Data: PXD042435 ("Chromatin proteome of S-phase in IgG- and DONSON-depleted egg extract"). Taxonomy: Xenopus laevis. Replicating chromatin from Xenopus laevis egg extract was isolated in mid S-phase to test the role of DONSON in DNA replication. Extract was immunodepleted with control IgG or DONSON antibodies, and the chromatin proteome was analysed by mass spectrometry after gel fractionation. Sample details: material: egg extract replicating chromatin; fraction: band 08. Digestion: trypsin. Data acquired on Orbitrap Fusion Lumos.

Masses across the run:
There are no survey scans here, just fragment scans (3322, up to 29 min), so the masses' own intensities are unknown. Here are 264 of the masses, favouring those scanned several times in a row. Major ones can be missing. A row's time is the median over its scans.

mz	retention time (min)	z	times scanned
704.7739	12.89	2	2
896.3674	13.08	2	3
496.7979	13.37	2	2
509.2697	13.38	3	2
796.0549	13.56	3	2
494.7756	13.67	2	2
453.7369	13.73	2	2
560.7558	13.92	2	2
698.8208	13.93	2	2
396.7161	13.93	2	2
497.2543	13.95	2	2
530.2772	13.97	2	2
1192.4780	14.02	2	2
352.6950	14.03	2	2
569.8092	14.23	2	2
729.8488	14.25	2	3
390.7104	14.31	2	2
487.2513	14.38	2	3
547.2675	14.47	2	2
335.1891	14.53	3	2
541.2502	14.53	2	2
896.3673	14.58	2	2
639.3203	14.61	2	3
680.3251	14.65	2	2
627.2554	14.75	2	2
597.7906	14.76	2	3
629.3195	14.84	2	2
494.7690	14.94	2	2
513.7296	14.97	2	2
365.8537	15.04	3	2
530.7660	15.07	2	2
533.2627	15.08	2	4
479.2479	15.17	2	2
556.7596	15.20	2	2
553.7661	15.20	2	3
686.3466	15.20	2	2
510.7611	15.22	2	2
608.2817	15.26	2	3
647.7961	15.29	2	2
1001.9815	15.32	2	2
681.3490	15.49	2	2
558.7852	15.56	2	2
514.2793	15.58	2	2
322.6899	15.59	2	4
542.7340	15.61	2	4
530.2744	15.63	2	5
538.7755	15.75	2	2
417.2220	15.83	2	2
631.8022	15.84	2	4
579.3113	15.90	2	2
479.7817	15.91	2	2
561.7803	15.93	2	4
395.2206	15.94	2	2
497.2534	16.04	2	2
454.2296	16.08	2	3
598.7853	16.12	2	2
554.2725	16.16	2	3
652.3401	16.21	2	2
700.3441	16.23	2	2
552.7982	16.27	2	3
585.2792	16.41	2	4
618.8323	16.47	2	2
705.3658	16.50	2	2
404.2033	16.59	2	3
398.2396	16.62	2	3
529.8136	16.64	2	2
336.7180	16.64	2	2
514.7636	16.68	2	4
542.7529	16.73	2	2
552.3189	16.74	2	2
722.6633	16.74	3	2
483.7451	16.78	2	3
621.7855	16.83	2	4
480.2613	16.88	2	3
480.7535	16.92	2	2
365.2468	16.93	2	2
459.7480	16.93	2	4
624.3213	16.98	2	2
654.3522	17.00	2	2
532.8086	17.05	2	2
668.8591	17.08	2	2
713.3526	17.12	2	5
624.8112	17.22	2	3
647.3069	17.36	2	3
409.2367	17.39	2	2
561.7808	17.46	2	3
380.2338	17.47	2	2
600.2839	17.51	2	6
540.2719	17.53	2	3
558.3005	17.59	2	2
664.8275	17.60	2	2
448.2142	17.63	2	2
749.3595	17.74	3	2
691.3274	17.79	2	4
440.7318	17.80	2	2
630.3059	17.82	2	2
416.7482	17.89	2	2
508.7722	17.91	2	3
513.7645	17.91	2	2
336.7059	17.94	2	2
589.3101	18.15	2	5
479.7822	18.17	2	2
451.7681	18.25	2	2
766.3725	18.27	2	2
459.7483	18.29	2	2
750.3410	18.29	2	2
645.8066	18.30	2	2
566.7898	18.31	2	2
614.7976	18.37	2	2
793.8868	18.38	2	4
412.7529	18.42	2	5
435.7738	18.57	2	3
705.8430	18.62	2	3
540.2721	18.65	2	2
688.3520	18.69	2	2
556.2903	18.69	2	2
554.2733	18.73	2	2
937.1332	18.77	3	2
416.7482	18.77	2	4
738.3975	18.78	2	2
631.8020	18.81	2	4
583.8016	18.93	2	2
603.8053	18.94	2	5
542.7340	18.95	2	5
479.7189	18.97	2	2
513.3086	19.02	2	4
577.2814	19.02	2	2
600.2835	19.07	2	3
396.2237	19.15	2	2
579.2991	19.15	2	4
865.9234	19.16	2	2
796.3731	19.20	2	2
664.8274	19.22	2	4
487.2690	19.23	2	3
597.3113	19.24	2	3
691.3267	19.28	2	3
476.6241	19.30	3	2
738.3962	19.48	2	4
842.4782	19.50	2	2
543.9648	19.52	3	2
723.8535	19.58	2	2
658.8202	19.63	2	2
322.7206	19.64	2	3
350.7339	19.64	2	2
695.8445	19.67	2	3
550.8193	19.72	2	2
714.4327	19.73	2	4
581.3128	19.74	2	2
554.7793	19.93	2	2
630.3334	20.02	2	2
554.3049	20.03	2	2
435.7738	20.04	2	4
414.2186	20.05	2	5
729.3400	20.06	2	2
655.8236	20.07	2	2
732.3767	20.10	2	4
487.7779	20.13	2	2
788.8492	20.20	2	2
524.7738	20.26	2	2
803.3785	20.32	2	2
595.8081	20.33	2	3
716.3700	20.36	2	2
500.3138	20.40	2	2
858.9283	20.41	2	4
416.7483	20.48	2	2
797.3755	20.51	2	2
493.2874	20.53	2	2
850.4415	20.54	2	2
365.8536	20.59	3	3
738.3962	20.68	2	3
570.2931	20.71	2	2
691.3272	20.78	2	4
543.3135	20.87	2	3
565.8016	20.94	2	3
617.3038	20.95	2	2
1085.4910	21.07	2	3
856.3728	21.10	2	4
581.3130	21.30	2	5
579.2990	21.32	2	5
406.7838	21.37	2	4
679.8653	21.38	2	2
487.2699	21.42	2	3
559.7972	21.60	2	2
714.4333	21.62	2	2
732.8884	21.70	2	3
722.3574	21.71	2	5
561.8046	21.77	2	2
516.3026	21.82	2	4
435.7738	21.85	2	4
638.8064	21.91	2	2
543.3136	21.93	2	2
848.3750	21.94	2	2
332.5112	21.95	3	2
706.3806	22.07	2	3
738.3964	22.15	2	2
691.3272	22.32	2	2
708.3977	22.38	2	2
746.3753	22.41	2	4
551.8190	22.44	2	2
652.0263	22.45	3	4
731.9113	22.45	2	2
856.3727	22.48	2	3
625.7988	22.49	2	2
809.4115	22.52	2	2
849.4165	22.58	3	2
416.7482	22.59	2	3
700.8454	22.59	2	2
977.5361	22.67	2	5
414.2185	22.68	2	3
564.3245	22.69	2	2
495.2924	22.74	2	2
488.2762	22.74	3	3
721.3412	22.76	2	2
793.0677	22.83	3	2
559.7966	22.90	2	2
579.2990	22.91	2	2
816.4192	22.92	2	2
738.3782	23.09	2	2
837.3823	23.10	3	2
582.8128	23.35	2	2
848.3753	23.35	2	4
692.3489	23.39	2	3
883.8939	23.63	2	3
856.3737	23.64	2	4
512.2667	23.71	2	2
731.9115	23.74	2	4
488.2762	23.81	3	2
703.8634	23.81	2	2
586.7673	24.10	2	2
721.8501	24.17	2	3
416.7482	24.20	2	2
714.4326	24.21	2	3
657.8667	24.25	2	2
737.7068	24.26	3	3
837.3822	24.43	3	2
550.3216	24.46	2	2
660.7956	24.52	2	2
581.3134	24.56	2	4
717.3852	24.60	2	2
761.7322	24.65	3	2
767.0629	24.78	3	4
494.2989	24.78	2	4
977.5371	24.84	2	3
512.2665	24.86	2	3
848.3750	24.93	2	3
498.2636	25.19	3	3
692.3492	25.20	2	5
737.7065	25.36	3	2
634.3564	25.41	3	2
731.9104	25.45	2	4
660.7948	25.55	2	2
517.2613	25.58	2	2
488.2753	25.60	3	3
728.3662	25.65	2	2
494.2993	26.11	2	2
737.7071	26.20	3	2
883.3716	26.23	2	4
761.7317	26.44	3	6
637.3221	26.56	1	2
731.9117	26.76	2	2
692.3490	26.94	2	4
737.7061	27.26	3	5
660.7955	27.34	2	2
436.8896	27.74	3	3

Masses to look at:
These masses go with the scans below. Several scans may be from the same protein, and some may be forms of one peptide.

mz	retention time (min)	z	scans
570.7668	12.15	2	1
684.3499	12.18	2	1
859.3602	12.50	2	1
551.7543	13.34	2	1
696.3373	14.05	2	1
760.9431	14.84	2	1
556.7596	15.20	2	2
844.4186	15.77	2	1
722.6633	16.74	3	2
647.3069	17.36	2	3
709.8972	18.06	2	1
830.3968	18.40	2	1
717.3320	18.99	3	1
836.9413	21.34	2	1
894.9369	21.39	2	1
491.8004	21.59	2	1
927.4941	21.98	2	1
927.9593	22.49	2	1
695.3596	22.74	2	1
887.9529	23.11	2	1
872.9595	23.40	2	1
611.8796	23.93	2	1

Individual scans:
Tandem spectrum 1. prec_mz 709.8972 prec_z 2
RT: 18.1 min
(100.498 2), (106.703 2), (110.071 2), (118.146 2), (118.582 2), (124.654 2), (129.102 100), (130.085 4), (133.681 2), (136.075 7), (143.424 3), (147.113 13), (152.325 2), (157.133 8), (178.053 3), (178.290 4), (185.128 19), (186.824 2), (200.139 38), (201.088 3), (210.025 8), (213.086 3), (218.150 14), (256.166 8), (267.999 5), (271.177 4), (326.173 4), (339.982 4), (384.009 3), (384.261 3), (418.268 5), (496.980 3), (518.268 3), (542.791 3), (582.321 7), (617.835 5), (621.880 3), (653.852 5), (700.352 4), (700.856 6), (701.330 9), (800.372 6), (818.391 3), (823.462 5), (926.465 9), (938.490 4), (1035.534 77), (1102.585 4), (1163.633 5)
Leading candidate: LAAKPDIYETVAK [secure]
Protein: DNA replication licensing factor mcm5-A (mcm5-a, P55862)
Peak identities: y(1)-H2O 129.102, y(1)-NH3 130.085, imm Y 136.075, y(1) 147.113, a(2) 157.133, b(2) 185.128, y(2)-H2O 200.139, int. PD 213.086, y(2) 218.150, b(3) 256.166, int. AAK 271.177, int. PDI 326.173, b(4) 384.261, y(4) 418.268, y(9)++ 518.268, b(10)-H2O++ 542.791, y(10)++ 582.321, y(11)++ 617.835, y(7) 823.462, y(8) 938.490, y(9) 1035.534, b(10) 1102.585, y(10) 1163.633

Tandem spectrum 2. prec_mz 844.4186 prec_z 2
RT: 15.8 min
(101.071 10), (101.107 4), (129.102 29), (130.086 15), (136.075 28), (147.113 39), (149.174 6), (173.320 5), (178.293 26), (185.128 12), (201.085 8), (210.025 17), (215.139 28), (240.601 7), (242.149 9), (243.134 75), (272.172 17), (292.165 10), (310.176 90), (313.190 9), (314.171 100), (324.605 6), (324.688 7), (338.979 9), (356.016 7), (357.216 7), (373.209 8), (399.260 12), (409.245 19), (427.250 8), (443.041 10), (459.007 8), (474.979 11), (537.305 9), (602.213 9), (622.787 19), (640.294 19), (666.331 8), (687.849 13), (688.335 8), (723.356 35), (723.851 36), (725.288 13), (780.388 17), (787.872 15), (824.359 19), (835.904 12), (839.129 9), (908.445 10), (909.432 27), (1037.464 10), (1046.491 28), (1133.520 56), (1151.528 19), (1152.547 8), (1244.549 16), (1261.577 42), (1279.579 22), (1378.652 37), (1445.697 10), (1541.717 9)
Leading candidate: IEALQSHENEQVYK [secure]
Protein: Importin subunit alpha (kpna2.L, Q7ZYI0)
Peak identities: imm Q 101.071, imm K 101.107, y(1)-H2O 129.102, y(1)-NH3 130.086, imm Y 136.075, y(1) 147.113, int. AL 185.128, int. EA 201.085, a(2) 215.139, int. LQ 242.149, b(2) 243.134, y(2)-H2O 292.165, y(2) 310.176, b(3) 314.171, a(4) 399.260, y(3) 409.245, b(4) 427.250, y(4) 537.305, y(10)-NH3++ 622.787, b(11)++ 640.294, y(12)++ 723.356, y(12)++ iso1 723.851, y(6) 780.388, y(13)++ 787.872, parent-NH3++ 835.904, b(8) 908.445, y(7) 909.432, y(8) 1046.491, y(9) 1133.520, b(10) 1151.528, y(10)-NH3 1244.549, y(10) 1261.577, b(11) 1279.579, b(12) 1378.652, y(12) 1445.697, b(13) 1541.717

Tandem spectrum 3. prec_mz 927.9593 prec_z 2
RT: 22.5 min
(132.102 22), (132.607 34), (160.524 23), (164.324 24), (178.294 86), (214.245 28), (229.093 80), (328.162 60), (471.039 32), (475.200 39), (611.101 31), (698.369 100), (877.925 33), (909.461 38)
Leading candidate: NNVM(+15.99)IVC(+57.02)VPNPPIDEK [probable]
Protein: Nuclear pore complex protein Nup50 (nup50.S, Q6DCU3)
Peak identities: b(2) 229.093, b(3) 328.162, b(4) 475.200, y(6) 698.369, y(8) 909.461

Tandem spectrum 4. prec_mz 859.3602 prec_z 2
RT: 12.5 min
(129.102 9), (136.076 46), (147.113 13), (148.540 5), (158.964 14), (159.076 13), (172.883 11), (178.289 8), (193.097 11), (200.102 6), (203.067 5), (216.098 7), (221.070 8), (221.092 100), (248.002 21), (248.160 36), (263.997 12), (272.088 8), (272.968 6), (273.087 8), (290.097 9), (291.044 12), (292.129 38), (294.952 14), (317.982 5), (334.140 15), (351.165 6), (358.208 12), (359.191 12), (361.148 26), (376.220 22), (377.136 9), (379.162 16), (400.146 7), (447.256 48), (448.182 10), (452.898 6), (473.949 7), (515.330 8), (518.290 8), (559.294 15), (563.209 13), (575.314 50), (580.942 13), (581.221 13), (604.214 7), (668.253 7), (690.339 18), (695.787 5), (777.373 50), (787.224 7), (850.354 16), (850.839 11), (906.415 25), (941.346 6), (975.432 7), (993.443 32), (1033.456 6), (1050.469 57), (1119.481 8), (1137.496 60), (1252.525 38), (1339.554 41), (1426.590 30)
Leading candidate: YGASSDSGSESDGAAQTK [secure]
Protein: Nuclear pore complex protein Nup50 (nup50.S, Q6DCU3)
Peak identities: y(1)-H2O 129.102, imm Y 136.076, y(1) 147.113, int. AS 159.076, a(2) 193.097, int. AQ 200.102, int. SD 203.067, int. GAS 216.098, b(2) 221.092, y(2) 248.160, int. SSD-H2O 272.088, int. SSD 290.097, b(3) 292.129, a(4) 351.165, y(3)-H2O 358.208, y(3)-NH3 359.191, b(4)-H2O 361.148, y(3) 376.220, b(4) 379.162, y(4) 447.256, b(5)-H2O 448.182, y(5) 518.290, b(6)-H2O 563.209, y(6) 575.314, b(6) 581.221, b(7) 668.253, y(7) 690.339, y(8) 777.373, parent-H2O++ 850.354, parent-NH3++ 850.839, y(9) 906.415, b(10) 941.346, y(10)-H2O 975.432, y(10) 993.443, y(11) 1050.469, y(12)-H2O 1119.481, y(12) 1137.496, y(13) 1252.525, y(14) 1339.554, y(15) 1426.590

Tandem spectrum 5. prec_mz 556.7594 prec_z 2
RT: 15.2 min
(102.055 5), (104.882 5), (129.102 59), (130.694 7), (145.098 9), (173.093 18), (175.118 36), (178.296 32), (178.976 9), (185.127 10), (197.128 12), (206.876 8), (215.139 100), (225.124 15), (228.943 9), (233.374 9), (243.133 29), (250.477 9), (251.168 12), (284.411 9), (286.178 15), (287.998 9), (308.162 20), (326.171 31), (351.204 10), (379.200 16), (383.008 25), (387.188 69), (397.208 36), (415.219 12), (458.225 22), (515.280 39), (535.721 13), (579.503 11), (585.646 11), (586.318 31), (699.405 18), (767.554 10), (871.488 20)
Leading candidate: no confident match

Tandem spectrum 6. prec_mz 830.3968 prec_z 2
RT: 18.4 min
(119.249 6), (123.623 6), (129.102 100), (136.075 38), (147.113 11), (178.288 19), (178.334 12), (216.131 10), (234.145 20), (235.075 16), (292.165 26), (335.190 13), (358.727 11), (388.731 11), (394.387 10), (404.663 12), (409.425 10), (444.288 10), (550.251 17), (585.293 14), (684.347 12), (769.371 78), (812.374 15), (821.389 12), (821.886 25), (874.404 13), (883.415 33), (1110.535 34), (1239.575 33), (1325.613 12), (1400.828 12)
Leading candidate: (+42.01)-SYKENLNPSSYTSK [secure]
Protein: Aurora kinase B-A (aurkb-a, Q6DE08)
Peak identities: y(1)-H2O 129.102, imm Y 136.075, y(1) 147.113, y(2)-H2O 216.131, y(2) 234.145, int. YK 292.165, y(3) 335.190, b(4) 550.251, y(5) 585.293, y(12)++ 684.347, y(7) 769.371, parent-H2O++ 821.389, parent-NH3++ 821.886, b(7)-NH3 874.404, y(8) 883.415, y(10) 1110.535, y(11) 1239.575, b(11) 1325.613

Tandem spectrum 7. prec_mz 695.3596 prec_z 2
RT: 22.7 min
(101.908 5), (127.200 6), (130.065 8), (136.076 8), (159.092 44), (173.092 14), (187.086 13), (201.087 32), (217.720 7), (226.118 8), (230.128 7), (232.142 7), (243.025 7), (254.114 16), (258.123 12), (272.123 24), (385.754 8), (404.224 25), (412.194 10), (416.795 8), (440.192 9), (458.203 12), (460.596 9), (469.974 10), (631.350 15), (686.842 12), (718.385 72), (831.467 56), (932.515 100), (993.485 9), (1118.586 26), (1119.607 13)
Leading candidate: EAAWTLSNITAGR [secure]
Protein: Importin subunit alpha (kpna2.L, Q7ZYI0)
Peak identities: imm W 159.092, a(2) 173.092, b(2) 201.087, int. AW-CO 230.128, y(2) 232.142, b(3)-H2O 254.114, int. AW 258.123, b(3) 272.123, y(4) 404.224, b(4)-H2O 440.192, b(4) 458.203, y(6) 631.350, parent-NH3++ 686.842, y(7) 718.385, y(8) 831.467, y(9) 932.515, y(10) 1118.586

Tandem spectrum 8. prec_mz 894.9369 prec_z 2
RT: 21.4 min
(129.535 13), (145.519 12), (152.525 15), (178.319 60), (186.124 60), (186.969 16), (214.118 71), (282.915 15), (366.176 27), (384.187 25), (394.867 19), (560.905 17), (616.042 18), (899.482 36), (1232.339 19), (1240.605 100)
Leading candidate: NVSTFPDEPTSPLQEK [uncertain]
Protein: Importin subunit alpha (kpna2.L, Q7ZYI0), if the peptide is right
Peak identities: a(2) 186.124, b(2) 214.118, b(4)-H2O 384.187, y(8) 899.482, y(11) 1240.605

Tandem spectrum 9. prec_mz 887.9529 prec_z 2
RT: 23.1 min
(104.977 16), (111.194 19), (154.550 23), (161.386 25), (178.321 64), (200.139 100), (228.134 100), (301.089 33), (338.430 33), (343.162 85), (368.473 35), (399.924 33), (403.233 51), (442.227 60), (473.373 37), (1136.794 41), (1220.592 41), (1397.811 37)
Leading candidate: unassigned

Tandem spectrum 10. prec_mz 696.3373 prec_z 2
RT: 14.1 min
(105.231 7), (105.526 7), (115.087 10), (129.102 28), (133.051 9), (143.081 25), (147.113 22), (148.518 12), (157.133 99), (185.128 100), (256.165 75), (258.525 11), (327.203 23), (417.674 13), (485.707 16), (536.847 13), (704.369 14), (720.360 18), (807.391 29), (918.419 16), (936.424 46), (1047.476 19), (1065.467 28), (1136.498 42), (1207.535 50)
Leading candidate: AIAAEESNGTSDVK [secure]
Protein: Regulator of chromosome condensation isoform X1 (rcc1.S, A0A8J0UI60)
Peak identities: int. AA-CO 115.087, y(1)-H2O 129.102, int. AA 143.081, y(1) 147.113, a(2) 157.133, b(2) 185.128, b(3) 256.165, b(4) 327.203, y(8) 807.391, y(9)-H2O 918.419, y(9) 936.424, y(10) 1065.467, y(11) 1136.498, y(12) 1207.535

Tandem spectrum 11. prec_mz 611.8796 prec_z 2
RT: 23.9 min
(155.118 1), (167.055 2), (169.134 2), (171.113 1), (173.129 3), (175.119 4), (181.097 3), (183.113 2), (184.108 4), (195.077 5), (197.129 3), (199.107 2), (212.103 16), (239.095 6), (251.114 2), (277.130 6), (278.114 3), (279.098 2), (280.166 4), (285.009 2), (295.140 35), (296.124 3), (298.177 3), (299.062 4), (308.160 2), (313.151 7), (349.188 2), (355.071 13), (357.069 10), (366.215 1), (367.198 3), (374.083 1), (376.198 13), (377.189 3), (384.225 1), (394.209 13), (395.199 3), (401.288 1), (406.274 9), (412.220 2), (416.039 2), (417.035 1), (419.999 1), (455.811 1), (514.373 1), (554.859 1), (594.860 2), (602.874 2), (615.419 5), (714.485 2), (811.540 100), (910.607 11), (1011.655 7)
Leading candidate: NPTVPVTLLIR [secure]
Protein: Nuclear pore complex protein Nup50 (nup50.S, Q6DCU3)
Peak identities: int. VP-CO 169.134, int. PT-CO 171.113, y(1) 175.119, int. PT-H2O 181.097, a(2) 184.108, b(2)-NH3 195.077, int. VP 197.129, int. PT 199.107, b(2) 212.103, int. PTV-H2O 280.166, b(3)-H2O 295.140, b(3)-NH3 296.124, int. PTV 298.177, b(3) 313.151, a(4) 384.225, b(4)-H2O 394.209, y(3) 401.288, y(7)++ 406.274, b(4) 412.220, y(8)++ 455.811, y(4) 514.373, y(10)++ 554.859, parent-H2O++ 602.874, y(5) 615.419, y(6) 714.485, y(7) 811.540, y(8) 910.607, y(9) 1011.655

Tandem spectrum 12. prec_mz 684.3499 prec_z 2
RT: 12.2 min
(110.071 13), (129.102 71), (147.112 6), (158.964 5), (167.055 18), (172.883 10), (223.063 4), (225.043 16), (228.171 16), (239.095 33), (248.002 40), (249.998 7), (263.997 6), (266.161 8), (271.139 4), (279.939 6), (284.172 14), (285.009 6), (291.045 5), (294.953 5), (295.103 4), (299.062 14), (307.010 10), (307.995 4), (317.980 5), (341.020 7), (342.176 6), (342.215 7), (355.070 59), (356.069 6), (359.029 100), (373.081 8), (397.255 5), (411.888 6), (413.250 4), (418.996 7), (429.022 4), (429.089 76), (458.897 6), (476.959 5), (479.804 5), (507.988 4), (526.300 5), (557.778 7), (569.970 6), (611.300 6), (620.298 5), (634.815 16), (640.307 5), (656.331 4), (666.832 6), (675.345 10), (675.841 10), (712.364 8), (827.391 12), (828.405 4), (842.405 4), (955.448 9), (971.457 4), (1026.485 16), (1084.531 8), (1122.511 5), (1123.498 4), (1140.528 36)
Leading candidate: VKNAQDADELHK [secure]
Protein: Nuclear pore complex protein Nup50 (nup50.S, Q6DCU3)
Peak identities: imm H 110.071, y(1)-H2O 129.102, y(1) 147.112, b(2) 228.171, y(2)-H2O 266.161, y(2) 284.172, b(3) 342.215, y(3) 397.255, b(4) 413.250, y(4) 526.300, b(11)++ 611.300, y(11)++ 634.815, b(6) 656.331, parent-H2O++ 675.345, parent-NH3++ 675.841, y(6) 712.364, y(7) 827.391, b(8) 842.405, y(8) 955.448, b(9) 971.457, y(9) 1026.485, b(10) 1084.531, y(10)-H2O 1122.511, y(10)-NH3 1123.498, y(10) 1140.528

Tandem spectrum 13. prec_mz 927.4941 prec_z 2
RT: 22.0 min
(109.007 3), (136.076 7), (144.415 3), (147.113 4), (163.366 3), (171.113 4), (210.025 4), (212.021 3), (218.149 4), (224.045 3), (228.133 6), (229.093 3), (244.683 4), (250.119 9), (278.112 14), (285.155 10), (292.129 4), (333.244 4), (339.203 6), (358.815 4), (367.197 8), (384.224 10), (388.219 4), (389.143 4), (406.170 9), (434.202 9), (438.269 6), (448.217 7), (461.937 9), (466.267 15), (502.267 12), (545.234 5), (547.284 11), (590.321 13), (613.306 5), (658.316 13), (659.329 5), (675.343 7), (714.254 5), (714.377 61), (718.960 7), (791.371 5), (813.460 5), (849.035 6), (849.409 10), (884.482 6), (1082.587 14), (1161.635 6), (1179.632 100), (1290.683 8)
Leading candidate: VGINYQPPTAVPNGDLAK [secure]
Protein: a variant or close relative of Tubulin alpha chain (tubal3.S, Q6NRV3)
Peak identities: imm Y 136.076, y(1) 147.113, int. GI 171.113, y(2) 218.149, int. IN 228.133, int. NY-CO 250.119, int. NY 278.112, int. GIN 285.155, int. YQ 292.129, b(4)-NH3 367.197, b(4) 384.224, int. NYQ 406.170, int. GINY 448.217, int. PPTAV 466.267, b(5) 547.284, y(12)++ 590.321, b(6)-NH3 658.316, b(6) 675.343, y(7) 714.377, y(8) 813.460, y(9) 884.482, y(11) 1082.587, y(12)-H2O 1161.635, y(12) 1179.632, y(13)-NH3 1290.683

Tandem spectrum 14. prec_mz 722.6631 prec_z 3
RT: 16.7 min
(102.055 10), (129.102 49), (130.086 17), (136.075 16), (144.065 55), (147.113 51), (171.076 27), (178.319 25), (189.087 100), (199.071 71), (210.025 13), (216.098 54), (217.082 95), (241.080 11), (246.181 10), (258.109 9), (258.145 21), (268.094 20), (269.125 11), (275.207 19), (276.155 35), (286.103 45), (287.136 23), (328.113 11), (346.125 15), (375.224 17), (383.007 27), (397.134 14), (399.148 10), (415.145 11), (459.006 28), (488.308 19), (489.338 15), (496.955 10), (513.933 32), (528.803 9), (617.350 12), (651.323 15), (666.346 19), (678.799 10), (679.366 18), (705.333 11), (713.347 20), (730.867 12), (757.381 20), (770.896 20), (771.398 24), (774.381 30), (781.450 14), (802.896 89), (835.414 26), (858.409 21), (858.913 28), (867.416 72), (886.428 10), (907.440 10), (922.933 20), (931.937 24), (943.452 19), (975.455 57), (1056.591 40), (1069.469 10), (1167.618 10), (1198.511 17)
Leading candidate: DTSEEGSEM(+15.99)QPDKVELVEK [secure]
Protein: Regulator of chromosome condensation isoform X1 (rcc1.S, A0A8J0UI60)
Peak identities: imm E 102.055, y(1)-H2O 129.102, y(1)-NH3 130.086, y(1) 147.113, a(2) 189.087, b(2)-H2O 199.071, b(2) 217.082, y(2)-H2O 258.145, y(2) 276.155, b(3)-H2O 286.103, int. SEE-H2O 328.113, int. SEE 346.125, y(3) 375.224, b(4)-H2O 415.145, y(4) 488.308, y(9)++ 528.803, y(5) 617.350, y(11)++ 666.346, y(12)++ 730.867, y(14)-CH4SO++ 770.896, y(14)-CH4SO++ iso1 771.398, y(13)++ 774.381, y(14)++ 802.896, y(15)-CH4SO++ 835.414, y(15)-H2O++ 858.409, y(15)-H2O++ iso1 858.913, y(15)++ 867.416, y(16)-H2O++ 922.933, y(16)++ 931.937, y(17)-CH4SO++ 943.452, y(17)++ 975.455, y(9) 1056.591, y(10)-NH3 1167.618

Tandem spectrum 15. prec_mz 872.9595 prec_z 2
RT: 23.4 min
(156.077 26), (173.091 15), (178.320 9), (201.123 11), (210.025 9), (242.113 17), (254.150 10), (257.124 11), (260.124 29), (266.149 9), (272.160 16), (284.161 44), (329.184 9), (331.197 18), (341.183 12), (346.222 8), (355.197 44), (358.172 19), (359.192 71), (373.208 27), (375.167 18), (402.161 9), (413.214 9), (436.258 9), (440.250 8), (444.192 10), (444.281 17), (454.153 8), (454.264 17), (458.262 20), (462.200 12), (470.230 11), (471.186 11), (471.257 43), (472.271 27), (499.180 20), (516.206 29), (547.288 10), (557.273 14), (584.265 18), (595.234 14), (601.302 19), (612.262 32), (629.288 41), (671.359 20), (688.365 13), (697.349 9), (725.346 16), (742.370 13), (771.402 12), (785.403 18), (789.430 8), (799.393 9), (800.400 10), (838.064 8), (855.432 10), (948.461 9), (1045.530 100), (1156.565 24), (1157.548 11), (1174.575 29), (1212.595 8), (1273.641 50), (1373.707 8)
Leading candidate: ISTAVVEPYNSILTTH [secure]
Protein: Tubulin alpha chain (tubal3.S, Q6NRV3)
Peak identities: y(1) 156.077, int. TA 173.091, b(2) 201.123, int. STA-H2O 242.113, int. TAV-H2O 254.150, y(2) 257.124, int. STA 260.124, int. TAV 272.160, b(3)-H2O 284.161, b(4)-H2O 355.197, y(3) 358.172, int. STAV 359.192, b(4) 373.208, int. PYN 375.167, a(5) 444.281, b(5)-H2O 454.264, int. PYNS 462.200, y(4) 471.257, b(5) 472.271, int. PYNSIL 688.365, y(9) 1045.530, y(10)-H2O 1156.565, y(10)-NH3 1157.548, y(10) 1174.575, y(11) 1273.641

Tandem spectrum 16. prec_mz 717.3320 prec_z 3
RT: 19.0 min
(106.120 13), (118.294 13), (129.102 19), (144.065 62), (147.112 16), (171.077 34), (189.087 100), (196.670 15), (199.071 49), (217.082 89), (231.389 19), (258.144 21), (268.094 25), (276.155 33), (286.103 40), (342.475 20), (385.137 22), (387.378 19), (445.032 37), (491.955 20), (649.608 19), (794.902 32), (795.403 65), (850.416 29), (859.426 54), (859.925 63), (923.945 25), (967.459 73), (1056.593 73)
Against scan 14, the neutral mass is about 15.99 Da lighter. Recurring here: scan 14's b(2), y(1), y(2) and y(9). Moved by the same mass, divided by the ion's charge: scan 14's y(14)++ to 794.902, y(15)++ to 859.426, y(16)++ to 923.945, y(17)++ to 967.459.
Leading candidate: DTSEEGSEMQPDKVELVEK [probable]
Protein: Regulator of chromosome condensation isoform X1 (rcc1.S, A0A8J0UI60)
Peak identities: y(1)-H2O 129.102, y(1) 147.112, a(2) 189.087, b(2)-H2O 199.071, b(2) 217.082, y(2)-H2O 258.144, y(2) 276.155, b(3)-H2O 286.103, y(14)++ 794.902, y(15)-H2O++ 850.416, y(15)++ 859.426, y(15)++ iso1 859.925, y(16)++ 923.945, y(17)++ 967.459, y(9) 1056.593

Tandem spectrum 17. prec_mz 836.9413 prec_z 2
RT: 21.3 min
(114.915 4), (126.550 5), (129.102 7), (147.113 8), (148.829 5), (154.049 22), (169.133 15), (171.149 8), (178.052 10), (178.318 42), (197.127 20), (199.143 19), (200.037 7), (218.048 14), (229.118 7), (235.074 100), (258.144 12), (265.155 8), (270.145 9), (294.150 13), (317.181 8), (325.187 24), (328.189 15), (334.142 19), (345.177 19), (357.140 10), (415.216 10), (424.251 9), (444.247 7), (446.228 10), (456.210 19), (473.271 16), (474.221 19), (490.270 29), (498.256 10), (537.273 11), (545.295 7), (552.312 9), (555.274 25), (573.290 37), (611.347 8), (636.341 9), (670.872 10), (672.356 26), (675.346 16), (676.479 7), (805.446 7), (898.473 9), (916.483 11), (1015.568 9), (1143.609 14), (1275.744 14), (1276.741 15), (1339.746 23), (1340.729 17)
Leading candidate: SM(+15.99)VPVQVQINAPVM(+15.99)K [secure]
Protein: Regulator of chromosome condensation isoform X1 (rcc1.S, A0A8J0UI60)
Peak identities: y(1)-H2O 129.102, y(1) 147.113, b(2) 235.074, b(3)-CH4SO 270.145, y(2) 294.150, int. PVQ 325.187, b(3) 334.142, y(4) 490.270, int. PVQVQ 552.312, y(6)-CH4SO 611.347, y(6) 675.346, y(8) 916.483, y(9) 1015.568, y(10) 1143.609, y(12)-CH4SO 1275.744, y(12)-CH4SO iso1 1276.741, y(12) 1339.746

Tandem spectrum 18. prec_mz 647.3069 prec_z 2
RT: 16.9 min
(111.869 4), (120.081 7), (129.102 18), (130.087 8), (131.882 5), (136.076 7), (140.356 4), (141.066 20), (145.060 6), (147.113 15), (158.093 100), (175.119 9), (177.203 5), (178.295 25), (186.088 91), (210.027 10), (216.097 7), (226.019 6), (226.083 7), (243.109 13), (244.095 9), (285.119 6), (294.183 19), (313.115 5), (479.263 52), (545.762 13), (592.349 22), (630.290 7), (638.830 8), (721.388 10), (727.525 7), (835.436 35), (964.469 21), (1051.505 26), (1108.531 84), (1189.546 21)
Leading candidate: NAGSENEIGGAFK [secure]
Protein: Nuclear pore complex protein Nup50 (nup50.S, Q6DCU3)
Peak identities: imm F 120.081, y(1)-H2O 129.102, y(1)-NH3 130.087, int. GS 145.060, y(1) 147.113, a(2) 158.093, b(2) 186.088, int. AGS 216.097, b(3)-NH3 226.083, b(3) 243.109, int. EN 244.095, y(2) 294.183, b(4)-NH3 313.115, y(5) 479.263, y(11)-H2O++ 545.762, y(6) 592.349, y(7) 721.388, y(8) 835.436, y(9) 964.469, y(10) 1051.505, y(11) 1108.531

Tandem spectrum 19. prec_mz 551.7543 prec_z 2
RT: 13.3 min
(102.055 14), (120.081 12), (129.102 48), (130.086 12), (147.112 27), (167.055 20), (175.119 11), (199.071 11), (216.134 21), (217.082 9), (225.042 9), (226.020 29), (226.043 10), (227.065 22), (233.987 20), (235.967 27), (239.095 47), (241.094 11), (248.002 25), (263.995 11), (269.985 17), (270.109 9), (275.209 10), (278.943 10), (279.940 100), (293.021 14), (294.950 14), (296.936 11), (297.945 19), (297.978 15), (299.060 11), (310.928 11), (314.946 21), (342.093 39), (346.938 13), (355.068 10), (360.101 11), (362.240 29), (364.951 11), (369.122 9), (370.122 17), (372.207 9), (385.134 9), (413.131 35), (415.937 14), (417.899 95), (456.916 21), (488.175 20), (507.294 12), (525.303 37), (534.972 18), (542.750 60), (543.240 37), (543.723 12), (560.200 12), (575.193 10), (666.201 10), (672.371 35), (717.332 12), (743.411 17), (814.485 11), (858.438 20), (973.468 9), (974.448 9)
Leading candidate: EDDAFYSKK [secure]
Protein: Nuclear pore complex protein Nup50 (nup50.S, Q6DCU3)
Peak identities: a(1) 102.055, imm F 120.081, y(1)-H2O 129.102, y(1)-NH3 130.086, y(1) 147.112, a(2) 217.082, b(2)-H2O 227.065, y(2) 275.209, b(3)-H2O 342.093, b(3) 360.101, y(3) 362.240, y(6)++ 372.207, b(4)-H2O 413.131, y(4)-H2O 507.294, y(4) 525.303, parent-H2O++ 542.750, parent-NH3++ 543.240, b(5)-H2O 560.200, y(5) 672.371, y(6) 743.411, y(7) 858.438, y(8) 973.468

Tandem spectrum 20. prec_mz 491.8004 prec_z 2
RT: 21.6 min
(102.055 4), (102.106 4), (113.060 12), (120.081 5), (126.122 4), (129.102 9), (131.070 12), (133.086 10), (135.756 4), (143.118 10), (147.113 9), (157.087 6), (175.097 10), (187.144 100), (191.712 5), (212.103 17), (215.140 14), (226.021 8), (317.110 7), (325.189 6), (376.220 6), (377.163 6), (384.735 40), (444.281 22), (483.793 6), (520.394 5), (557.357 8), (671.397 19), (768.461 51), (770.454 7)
Leading candidate: TIPNLPSIK [secure]
Protein: Nuclear pore complex protein Nup50 (nup50.S, Q6DCU3)
Peak identities: y(1)-H2O 129.102, y(1) 147.113, a(2) 187.144, int. PN 212.103, b(2) 215.140, int. IPN 325.189, y(7)-NH3++ 376.220, y(7)++ 384.735, y(4) 444.281, y(5) 557.357, y(6) 671.397, y(7) 768.461

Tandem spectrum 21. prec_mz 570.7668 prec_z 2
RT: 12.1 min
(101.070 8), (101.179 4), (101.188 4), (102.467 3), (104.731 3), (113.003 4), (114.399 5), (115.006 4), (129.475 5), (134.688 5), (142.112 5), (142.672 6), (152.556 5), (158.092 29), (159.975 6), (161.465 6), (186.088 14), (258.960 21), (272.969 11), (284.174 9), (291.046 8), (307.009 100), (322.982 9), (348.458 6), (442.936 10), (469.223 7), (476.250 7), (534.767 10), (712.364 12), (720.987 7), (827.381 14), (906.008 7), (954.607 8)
Relative to scan 12, this peptide measures about 227.17 Da lighter. Shared peaks include that scan's y(2), y(6) and y(7). Moved by the same mass: scan 12's b(4) to 186.088 (b(2) here).
Leading candidate: NAQDADELHK [probable]
Protein: Nuclear pore complex protein Nup50 (nup50.S, Q6DCU3)
Peak identities: imm Q 101.070, a(2) 158.092, b(2) 186.088, y(2) 284.174, y(8)-H2O++ 469.223, y(6) 712.364, y(7) 827.381

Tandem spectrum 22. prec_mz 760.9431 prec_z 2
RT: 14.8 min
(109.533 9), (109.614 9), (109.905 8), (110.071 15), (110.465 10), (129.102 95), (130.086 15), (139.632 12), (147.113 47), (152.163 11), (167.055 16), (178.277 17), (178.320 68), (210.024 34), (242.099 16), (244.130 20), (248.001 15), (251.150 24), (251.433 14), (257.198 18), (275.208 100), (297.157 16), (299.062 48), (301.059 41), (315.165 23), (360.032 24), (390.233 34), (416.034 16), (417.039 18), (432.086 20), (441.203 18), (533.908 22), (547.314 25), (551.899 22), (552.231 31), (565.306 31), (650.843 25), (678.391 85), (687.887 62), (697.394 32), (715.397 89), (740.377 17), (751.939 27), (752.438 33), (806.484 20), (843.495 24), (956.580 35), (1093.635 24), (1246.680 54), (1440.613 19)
Leading candidate: GVGTLHLKPVEDKK [secure]
Protein: Nuclear pore complex protein Nup50 (nup50.S, Q6DCU3)
Peak identities: imm H 110.071, a(2) 129.102, y(1)-NH3 130.086, y(1) 147.113, int. DK 244.130, int. LH 251.150, y(2)-H2O 257.198, y(2) 275.208, b(4)-H2O 297.157, b(4) 315.165, y(3) 390.233, y(9)++ 547.314, b(6) 565.306, b(7) 678.391, b(13)++ 687.887, y(6)-H2O 697.394, y(6) 715.397, parent-H2O++ 751.939, parent-NH3++ 752.438, b(8) 806.484, y(7) 843.495, y(8) 956.580, y(9) 1093.635, b(12) 1246.680

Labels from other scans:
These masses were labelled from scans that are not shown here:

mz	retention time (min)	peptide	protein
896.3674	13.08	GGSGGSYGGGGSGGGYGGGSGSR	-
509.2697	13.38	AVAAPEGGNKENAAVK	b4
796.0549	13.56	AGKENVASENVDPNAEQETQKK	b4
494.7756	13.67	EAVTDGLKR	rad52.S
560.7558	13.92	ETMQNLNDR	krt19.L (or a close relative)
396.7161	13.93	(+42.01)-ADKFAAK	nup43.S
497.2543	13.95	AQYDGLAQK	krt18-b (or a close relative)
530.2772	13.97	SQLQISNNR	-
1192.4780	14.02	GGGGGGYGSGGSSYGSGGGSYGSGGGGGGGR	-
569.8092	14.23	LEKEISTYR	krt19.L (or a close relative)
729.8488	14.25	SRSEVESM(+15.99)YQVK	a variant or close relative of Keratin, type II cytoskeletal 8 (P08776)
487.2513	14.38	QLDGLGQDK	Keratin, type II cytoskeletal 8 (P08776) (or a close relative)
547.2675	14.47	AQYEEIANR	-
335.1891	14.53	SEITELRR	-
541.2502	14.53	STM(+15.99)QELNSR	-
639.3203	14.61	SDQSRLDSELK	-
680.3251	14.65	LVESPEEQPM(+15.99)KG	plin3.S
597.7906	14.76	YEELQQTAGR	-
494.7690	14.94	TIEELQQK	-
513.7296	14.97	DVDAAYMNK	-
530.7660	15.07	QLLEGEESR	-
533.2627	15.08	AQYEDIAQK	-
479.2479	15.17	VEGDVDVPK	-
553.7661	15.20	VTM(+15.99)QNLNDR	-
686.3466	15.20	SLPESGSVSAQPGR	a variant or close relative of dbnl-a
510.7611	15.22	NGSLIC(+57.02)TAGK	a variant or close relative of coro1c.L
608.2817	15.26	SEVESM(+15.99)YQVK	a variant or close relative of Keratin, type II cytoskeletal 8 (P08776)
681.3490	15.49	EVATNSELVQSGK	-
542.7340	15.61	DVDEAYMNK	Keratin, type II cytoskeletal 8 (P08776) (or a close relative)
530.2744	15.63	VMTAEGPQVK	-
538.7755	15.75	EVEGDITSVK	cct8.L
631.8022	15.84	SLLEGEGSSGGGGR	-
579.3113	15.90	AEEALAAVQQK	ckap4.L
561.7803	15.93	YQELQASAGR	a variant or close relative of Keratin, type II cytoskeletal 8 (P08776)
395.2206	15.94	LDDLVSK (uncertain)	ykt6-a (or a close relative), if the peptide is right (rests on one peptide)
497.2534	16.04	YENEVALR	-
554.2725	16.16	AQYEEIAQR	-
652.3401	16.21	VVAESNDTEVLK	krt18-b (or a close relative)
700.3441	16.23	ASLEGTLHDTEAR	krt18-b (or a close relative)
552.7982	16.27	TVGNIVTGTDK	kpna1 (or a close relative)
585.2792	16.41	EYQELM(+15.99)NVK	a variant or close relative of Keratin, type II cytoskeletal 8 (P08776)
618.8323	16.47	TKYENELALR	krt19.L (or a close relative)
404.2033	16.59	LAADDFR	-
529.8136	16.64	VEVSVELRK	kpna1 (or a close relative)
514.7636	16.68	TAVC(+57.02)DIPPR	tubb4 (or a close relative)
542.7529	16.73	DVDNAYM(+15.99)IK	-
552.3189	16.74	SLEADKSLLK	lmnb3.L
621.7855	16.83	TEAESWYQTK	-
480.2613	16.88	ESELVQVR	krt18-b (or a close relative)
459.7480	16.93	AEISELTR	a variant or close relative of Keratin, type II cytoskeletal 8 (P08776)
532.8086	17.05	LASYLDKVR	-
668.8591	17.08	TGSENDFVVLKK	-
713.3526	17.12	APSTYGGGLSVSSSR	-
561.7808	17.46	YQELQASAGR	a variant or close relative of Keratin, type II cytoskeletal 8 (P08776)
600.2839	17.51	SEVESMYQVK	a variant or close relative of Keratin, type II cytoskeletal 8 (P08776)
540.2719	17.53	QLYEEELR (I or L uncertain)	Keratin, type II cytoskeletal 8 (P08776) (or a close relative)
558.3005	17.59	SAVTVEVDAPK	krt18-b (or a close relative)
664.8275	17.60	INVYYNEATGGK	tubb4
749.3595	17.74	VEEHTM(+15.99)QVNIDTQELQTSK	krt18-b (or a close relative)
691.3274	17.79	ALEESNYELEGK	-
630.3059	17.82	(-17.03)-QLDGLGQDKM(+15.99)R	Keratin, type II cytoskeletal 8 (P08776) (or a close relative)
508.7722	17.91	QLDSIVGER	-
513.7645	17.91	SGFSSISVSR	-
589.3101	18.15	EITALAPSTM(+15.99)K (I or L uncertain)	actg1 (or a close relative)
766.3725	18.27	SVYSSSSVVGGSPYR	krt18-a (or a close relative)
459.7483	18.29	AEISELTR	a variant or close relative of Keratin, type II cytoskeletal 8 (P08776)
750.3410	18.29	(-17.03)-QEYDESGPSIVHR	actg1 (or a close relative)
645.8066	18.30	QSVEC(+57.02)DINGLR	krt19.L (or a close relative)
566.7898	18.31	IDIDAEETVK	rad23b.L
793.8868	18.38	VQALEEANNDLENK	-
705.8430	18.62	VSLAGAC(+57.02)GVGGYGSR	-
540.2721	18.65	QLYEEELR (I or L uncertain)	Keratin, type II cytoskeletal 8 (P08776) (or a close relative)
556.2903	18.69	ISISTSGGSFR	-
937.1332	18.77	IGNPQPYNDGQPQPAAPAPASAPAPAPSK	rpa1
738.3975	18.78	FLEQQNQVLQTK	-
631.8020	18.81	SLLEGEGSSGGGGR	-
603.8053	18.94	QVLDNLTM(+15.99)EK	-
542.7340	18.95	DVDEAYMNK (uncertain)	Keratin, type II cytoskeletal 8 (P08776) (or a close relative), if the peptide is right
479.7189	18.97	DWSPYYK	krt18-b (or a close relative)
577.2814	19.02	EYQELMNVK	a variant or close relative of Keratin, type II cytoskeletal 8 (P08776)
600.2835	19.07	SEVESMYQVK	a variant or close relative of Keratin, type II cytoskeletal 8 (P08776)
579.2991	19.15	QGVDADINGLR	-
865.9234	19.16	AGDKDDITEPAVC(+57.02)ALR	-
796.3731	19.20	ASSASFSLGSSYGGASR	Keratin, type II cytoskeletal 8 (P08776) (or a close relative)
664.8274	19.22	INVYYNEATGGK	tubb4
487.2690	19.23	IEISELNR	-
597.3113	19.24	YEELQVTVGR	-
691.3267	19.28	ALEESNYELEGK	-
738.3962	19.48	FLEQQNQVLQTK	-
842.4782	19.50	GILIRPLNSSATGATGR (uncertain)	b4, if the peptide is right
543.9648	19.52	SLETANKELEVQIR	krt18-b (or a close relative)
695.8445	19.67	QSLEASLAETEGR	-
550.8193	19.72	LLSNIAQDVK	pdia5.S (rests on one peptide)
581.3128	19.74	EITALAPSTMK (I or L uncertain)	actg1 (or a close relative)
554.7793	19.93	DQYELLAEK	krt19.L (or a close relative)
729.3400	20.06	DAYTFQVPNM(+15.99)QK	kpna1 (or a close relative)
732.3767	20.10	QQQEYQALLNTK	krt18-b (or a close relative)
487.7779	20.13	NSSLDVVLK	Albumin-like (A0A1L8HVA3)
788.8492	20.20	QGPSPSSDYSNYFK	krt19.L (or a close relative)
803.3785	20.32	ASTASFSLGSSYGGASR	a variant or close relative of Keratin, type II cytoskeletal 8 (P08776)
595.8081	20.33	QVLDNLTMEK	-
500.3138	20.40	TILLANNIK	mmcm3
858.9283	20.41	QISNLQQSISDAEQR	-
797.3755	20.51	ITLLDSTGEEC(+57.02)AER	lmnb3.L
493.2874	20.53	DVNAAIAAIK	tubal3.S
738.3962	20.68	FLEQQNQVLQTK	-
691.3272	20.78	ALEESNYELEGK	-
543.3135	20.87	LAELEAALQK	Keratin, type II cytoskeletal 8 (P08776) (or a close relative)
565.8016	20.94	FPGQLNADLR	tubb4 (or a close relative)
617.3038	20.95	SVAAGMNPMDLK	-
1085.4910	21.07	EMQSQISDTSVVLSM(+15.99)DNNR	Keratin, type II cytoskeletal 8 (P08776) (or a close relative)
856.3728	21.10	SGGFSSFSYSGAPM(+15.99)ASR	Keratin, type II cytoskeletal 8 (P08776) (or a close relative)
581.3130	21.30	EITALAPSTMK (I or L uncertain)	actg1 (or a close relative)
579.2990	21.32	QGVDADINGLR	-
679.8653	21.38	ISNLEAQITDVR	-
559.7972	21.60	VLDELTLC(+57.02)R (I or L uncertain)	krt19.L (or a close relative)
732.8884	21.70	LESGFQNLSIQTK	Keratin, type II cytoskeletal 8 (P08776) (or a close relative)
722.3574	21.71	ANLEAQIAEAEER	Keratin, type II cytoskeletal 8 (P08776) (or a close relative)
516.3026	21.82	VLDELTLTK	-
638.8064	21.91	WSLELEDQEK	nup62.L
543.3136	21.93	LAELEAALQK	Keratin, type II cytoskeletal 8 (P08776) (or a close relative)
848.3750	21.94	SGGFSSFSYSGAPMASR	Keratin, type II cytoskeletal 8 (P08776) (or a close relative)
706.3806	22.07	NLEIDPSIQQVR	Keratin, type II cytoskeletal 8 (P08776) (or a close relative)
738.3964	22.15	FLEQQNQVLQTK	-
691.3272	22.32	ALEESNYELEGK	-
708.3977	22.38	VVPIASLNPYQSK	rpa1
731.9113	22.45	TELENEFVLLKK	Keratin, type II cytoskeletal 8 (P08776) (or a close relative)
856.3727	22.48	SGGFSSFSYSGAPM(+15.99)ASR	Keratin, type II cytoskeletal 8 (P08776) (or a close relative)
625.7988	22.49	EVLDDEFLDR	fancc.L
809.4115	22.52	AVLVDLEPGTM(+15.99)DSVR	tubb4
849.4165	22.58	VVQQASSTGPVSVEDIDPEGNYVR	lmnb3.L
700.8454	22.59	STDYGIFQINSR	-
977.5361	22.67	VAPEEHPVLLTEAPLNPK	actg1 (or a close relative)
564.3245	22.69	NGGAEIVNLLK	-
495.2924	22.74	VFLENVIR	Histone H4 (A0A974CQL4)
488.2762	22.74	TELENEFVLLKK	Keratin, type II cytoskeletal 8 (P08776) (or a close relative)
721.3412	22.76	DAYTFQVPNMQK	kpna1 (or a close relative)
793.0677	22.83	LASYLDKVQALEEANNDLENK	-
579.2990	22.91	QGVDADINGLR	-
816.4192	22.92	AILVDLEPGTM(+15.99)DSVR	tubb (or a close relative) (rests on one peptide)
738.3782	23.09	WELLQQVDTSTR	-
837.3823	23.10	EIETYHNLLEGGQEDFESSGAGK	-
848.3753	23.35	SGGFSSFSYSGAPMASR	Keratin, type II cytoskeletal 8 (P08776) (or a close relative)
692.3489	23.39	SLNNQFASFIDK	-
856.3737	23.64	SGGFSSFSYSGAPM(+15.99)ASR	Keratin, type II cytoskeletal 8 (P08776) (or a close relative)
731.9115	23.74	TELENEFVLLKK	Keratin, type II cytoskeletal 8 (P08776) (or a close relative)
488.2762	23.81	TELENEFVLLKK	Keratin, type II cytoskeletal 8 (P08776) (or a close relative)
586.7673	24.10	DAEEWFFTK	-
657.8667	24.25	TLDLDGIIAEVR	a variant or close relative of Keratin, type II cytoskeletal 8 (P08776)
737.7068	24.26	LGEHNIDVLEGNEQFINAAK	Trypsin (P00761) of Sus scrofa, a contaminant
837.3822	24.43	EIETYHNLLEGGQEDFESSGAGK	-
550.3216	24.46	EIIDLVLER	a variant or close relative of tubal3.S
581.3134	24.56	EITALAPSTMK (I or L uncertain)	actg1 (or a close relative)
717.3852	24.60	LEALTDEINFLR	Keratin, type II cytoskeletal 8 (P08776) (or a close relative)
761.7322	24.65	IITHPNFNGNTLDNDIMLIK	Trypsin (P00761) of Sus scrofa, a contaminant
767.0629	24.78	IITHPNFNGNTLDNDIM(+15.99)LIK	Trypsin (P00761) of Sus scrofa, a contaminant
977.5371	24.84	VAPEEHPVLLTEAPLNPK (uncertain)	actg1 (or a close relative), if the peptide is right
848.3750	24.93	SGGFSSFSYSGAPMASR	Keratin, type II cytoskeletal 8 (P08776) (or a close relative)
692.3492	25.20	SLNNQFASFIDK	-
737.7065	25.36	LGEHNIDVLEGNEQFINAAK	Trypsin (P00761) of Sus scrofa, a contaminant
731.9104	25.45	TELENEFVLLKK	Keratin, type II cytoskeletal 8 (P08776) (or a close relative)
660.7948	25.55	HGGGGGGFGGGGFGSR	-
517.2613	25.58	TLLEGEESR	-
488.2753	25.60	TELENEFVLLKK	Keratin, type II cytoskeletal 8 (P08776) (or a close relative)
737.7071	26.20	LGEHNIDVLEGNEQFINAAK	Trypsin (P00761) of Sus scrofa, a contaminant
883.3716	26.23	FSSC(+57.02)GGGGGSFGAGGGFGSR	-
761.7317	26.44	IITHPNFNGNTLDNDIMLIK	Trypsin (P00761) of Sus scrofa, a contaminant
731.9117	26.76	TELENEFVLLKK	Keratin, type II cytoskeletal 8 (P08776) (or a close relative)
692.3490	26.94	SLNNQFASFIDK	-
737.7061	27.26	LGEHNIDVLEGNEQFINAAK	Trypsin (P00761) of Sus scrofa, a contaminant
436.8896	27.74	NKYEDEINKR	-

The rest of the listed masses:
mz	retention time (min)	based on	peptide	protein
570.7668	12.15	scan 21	NAQDADELHK	nup50.S
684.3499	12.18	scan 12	VKNAQDADELHK	nup50.S
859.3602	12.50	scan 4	YGASSDSGSESDGAAQTK	nup50.S
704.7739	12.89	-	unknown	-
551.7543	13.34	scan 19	EDDAFYSKK	nup50.S
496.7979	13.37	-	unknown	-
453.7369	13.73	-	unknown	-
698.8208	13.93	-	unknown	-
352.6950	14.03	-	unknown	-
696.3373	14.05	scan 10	AIAAEESNGTSDVK	rcc1.S
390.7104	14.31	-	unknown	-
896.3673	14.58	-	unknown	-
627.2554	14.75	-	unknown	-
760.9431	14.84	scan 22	GVGTLHLKPVEDKK	nup50.S
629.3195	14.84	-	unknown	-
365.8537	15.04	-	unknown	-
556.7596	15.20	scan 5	unknown	-
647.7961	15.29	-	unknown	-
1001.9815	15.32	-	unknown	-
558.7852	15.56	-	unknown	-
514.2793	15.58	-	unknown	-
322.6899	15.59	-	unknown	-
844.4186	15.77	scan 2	IEALQSHENEQVYK	kpna2.L
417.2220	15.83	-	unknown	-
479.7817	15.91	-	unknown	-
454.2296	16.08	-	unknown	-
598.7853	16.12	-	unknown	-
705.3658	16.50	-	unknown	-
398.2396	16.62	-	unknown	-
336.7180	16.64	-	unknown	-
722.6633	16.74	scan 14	DTSEEGSEM(+15.99)QPDKVELVEK	rcc1.S
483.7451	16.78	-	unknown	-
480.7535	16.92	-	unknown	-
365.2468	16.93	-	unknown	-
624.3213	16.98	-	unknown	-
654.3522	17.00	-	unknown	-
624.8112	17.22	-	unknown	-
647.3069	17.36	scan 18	NAGSENEIGGAFK	nup50.S
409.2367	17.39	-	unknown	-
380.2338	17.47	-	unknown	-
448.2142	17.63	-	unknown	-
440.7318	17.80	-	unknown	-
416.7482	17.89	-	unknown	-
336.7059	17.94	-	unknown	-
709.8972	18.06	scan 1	LAAKPDIYETVAK	mcm5-a
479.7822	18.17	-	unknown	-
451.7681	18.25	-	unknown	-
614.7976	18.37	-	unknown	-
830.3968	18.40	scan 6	(+42.01)-SYKENLNPSSYTSK	aurkb-a
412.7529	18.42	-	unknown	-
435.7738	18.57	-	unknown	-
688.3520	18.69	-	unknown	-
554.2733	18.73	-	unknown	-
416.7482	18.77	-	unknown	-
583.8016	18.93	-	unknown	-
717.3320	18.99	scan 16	DTSEEGSEMQPDKVELVEK	rcc1.S
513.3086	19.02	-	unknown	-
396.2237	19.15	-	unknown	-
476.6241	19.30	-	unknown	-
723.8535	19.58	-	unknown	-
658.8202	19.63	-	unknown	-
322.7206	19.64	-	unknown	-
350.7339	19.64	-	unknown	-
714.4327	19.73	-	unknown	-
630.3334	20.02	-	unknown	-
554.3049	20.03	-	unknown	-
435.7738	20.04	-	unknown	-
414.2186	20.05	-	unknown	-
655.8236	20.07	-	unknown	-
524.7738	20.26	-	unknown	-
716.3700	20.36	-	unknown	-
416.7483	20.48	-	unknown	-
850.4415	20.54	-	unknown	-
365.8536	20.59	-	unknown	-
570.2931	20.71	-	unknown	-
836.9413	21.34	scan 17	SM(+15.99)VPVQVQINAPVM(+15.99)K	rcc1.S
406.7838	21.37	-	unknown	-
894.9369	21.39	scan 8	NVSTFPDEPTSPLQEK (uncertain)	kpna2.L, if the peptide is right
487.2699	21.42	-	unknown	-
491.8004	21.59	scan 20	TIPNLPSIK	nup50.S
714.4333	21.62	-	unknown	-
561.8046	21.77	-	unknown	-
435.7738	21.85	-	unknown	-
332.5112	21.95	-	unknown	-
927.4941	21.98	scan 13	VGINYQPPTAVPNGDLAK	a variant or close relative of tubal3.S
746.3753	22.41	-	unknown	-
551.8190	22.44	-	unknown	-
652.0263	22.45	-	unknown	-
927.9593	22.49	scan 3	NNVM(+15.99)IVC(+57.02)VPNPPIDEK	nup50.S
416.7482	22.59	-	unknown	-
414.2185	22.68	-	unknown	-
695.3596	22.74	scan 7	EAAWTLSNITAGR	kpna2.L
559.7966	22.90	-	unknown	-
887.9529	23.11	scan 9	unknown	-
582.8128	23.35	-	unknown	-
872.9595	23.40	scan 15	ISTAVVEPYNSILTTH	tubal3.S
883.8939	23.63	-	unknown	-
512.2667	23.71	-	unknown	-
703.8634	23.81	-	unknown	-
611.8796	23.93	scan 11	NPTVPVTLLIR	nup50.S
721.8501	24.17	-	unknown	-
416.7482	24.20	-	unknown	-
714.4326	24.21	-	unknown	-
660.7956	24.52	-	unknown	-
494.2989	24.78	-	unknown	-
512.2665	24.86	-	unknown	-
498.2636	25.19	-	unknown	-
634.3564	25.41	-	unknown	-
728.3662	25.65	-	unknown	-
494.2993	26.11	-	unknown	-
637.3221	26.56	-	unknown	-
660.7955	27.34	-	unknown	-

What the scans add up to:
- Scans 2 and 7: 2 peptides of Importin subunit alpha (kpna2.L, Q7ZYI0). These scans cover residues 351-363 and 470-483 of its 526 residues. Scan 8 may belong here too.
- Scans 3, 4, 11, 12, 18, 19, 20, 21 and 22: 9 peptides of Nuclear pore complex protein Nup50 (nup50.S, Q6DCU3). These scans cover residues 47-59, 190-216, 322-330, 345-358 and 390-428 of its 436 residues.
- Scans 10, 14, 16 and 17: 3 peptides of Regulator of chromosome condensation isoform X1 (rcc1.S, A0A8J0UI60). These scans cover residues 26-39, 120-138 and 180-194 of its 436 residues.
- Scans 13 and 15: 2 peptides of Tubulin alpha chain (tubal3.S, Q6NRV3) or of its close relatives.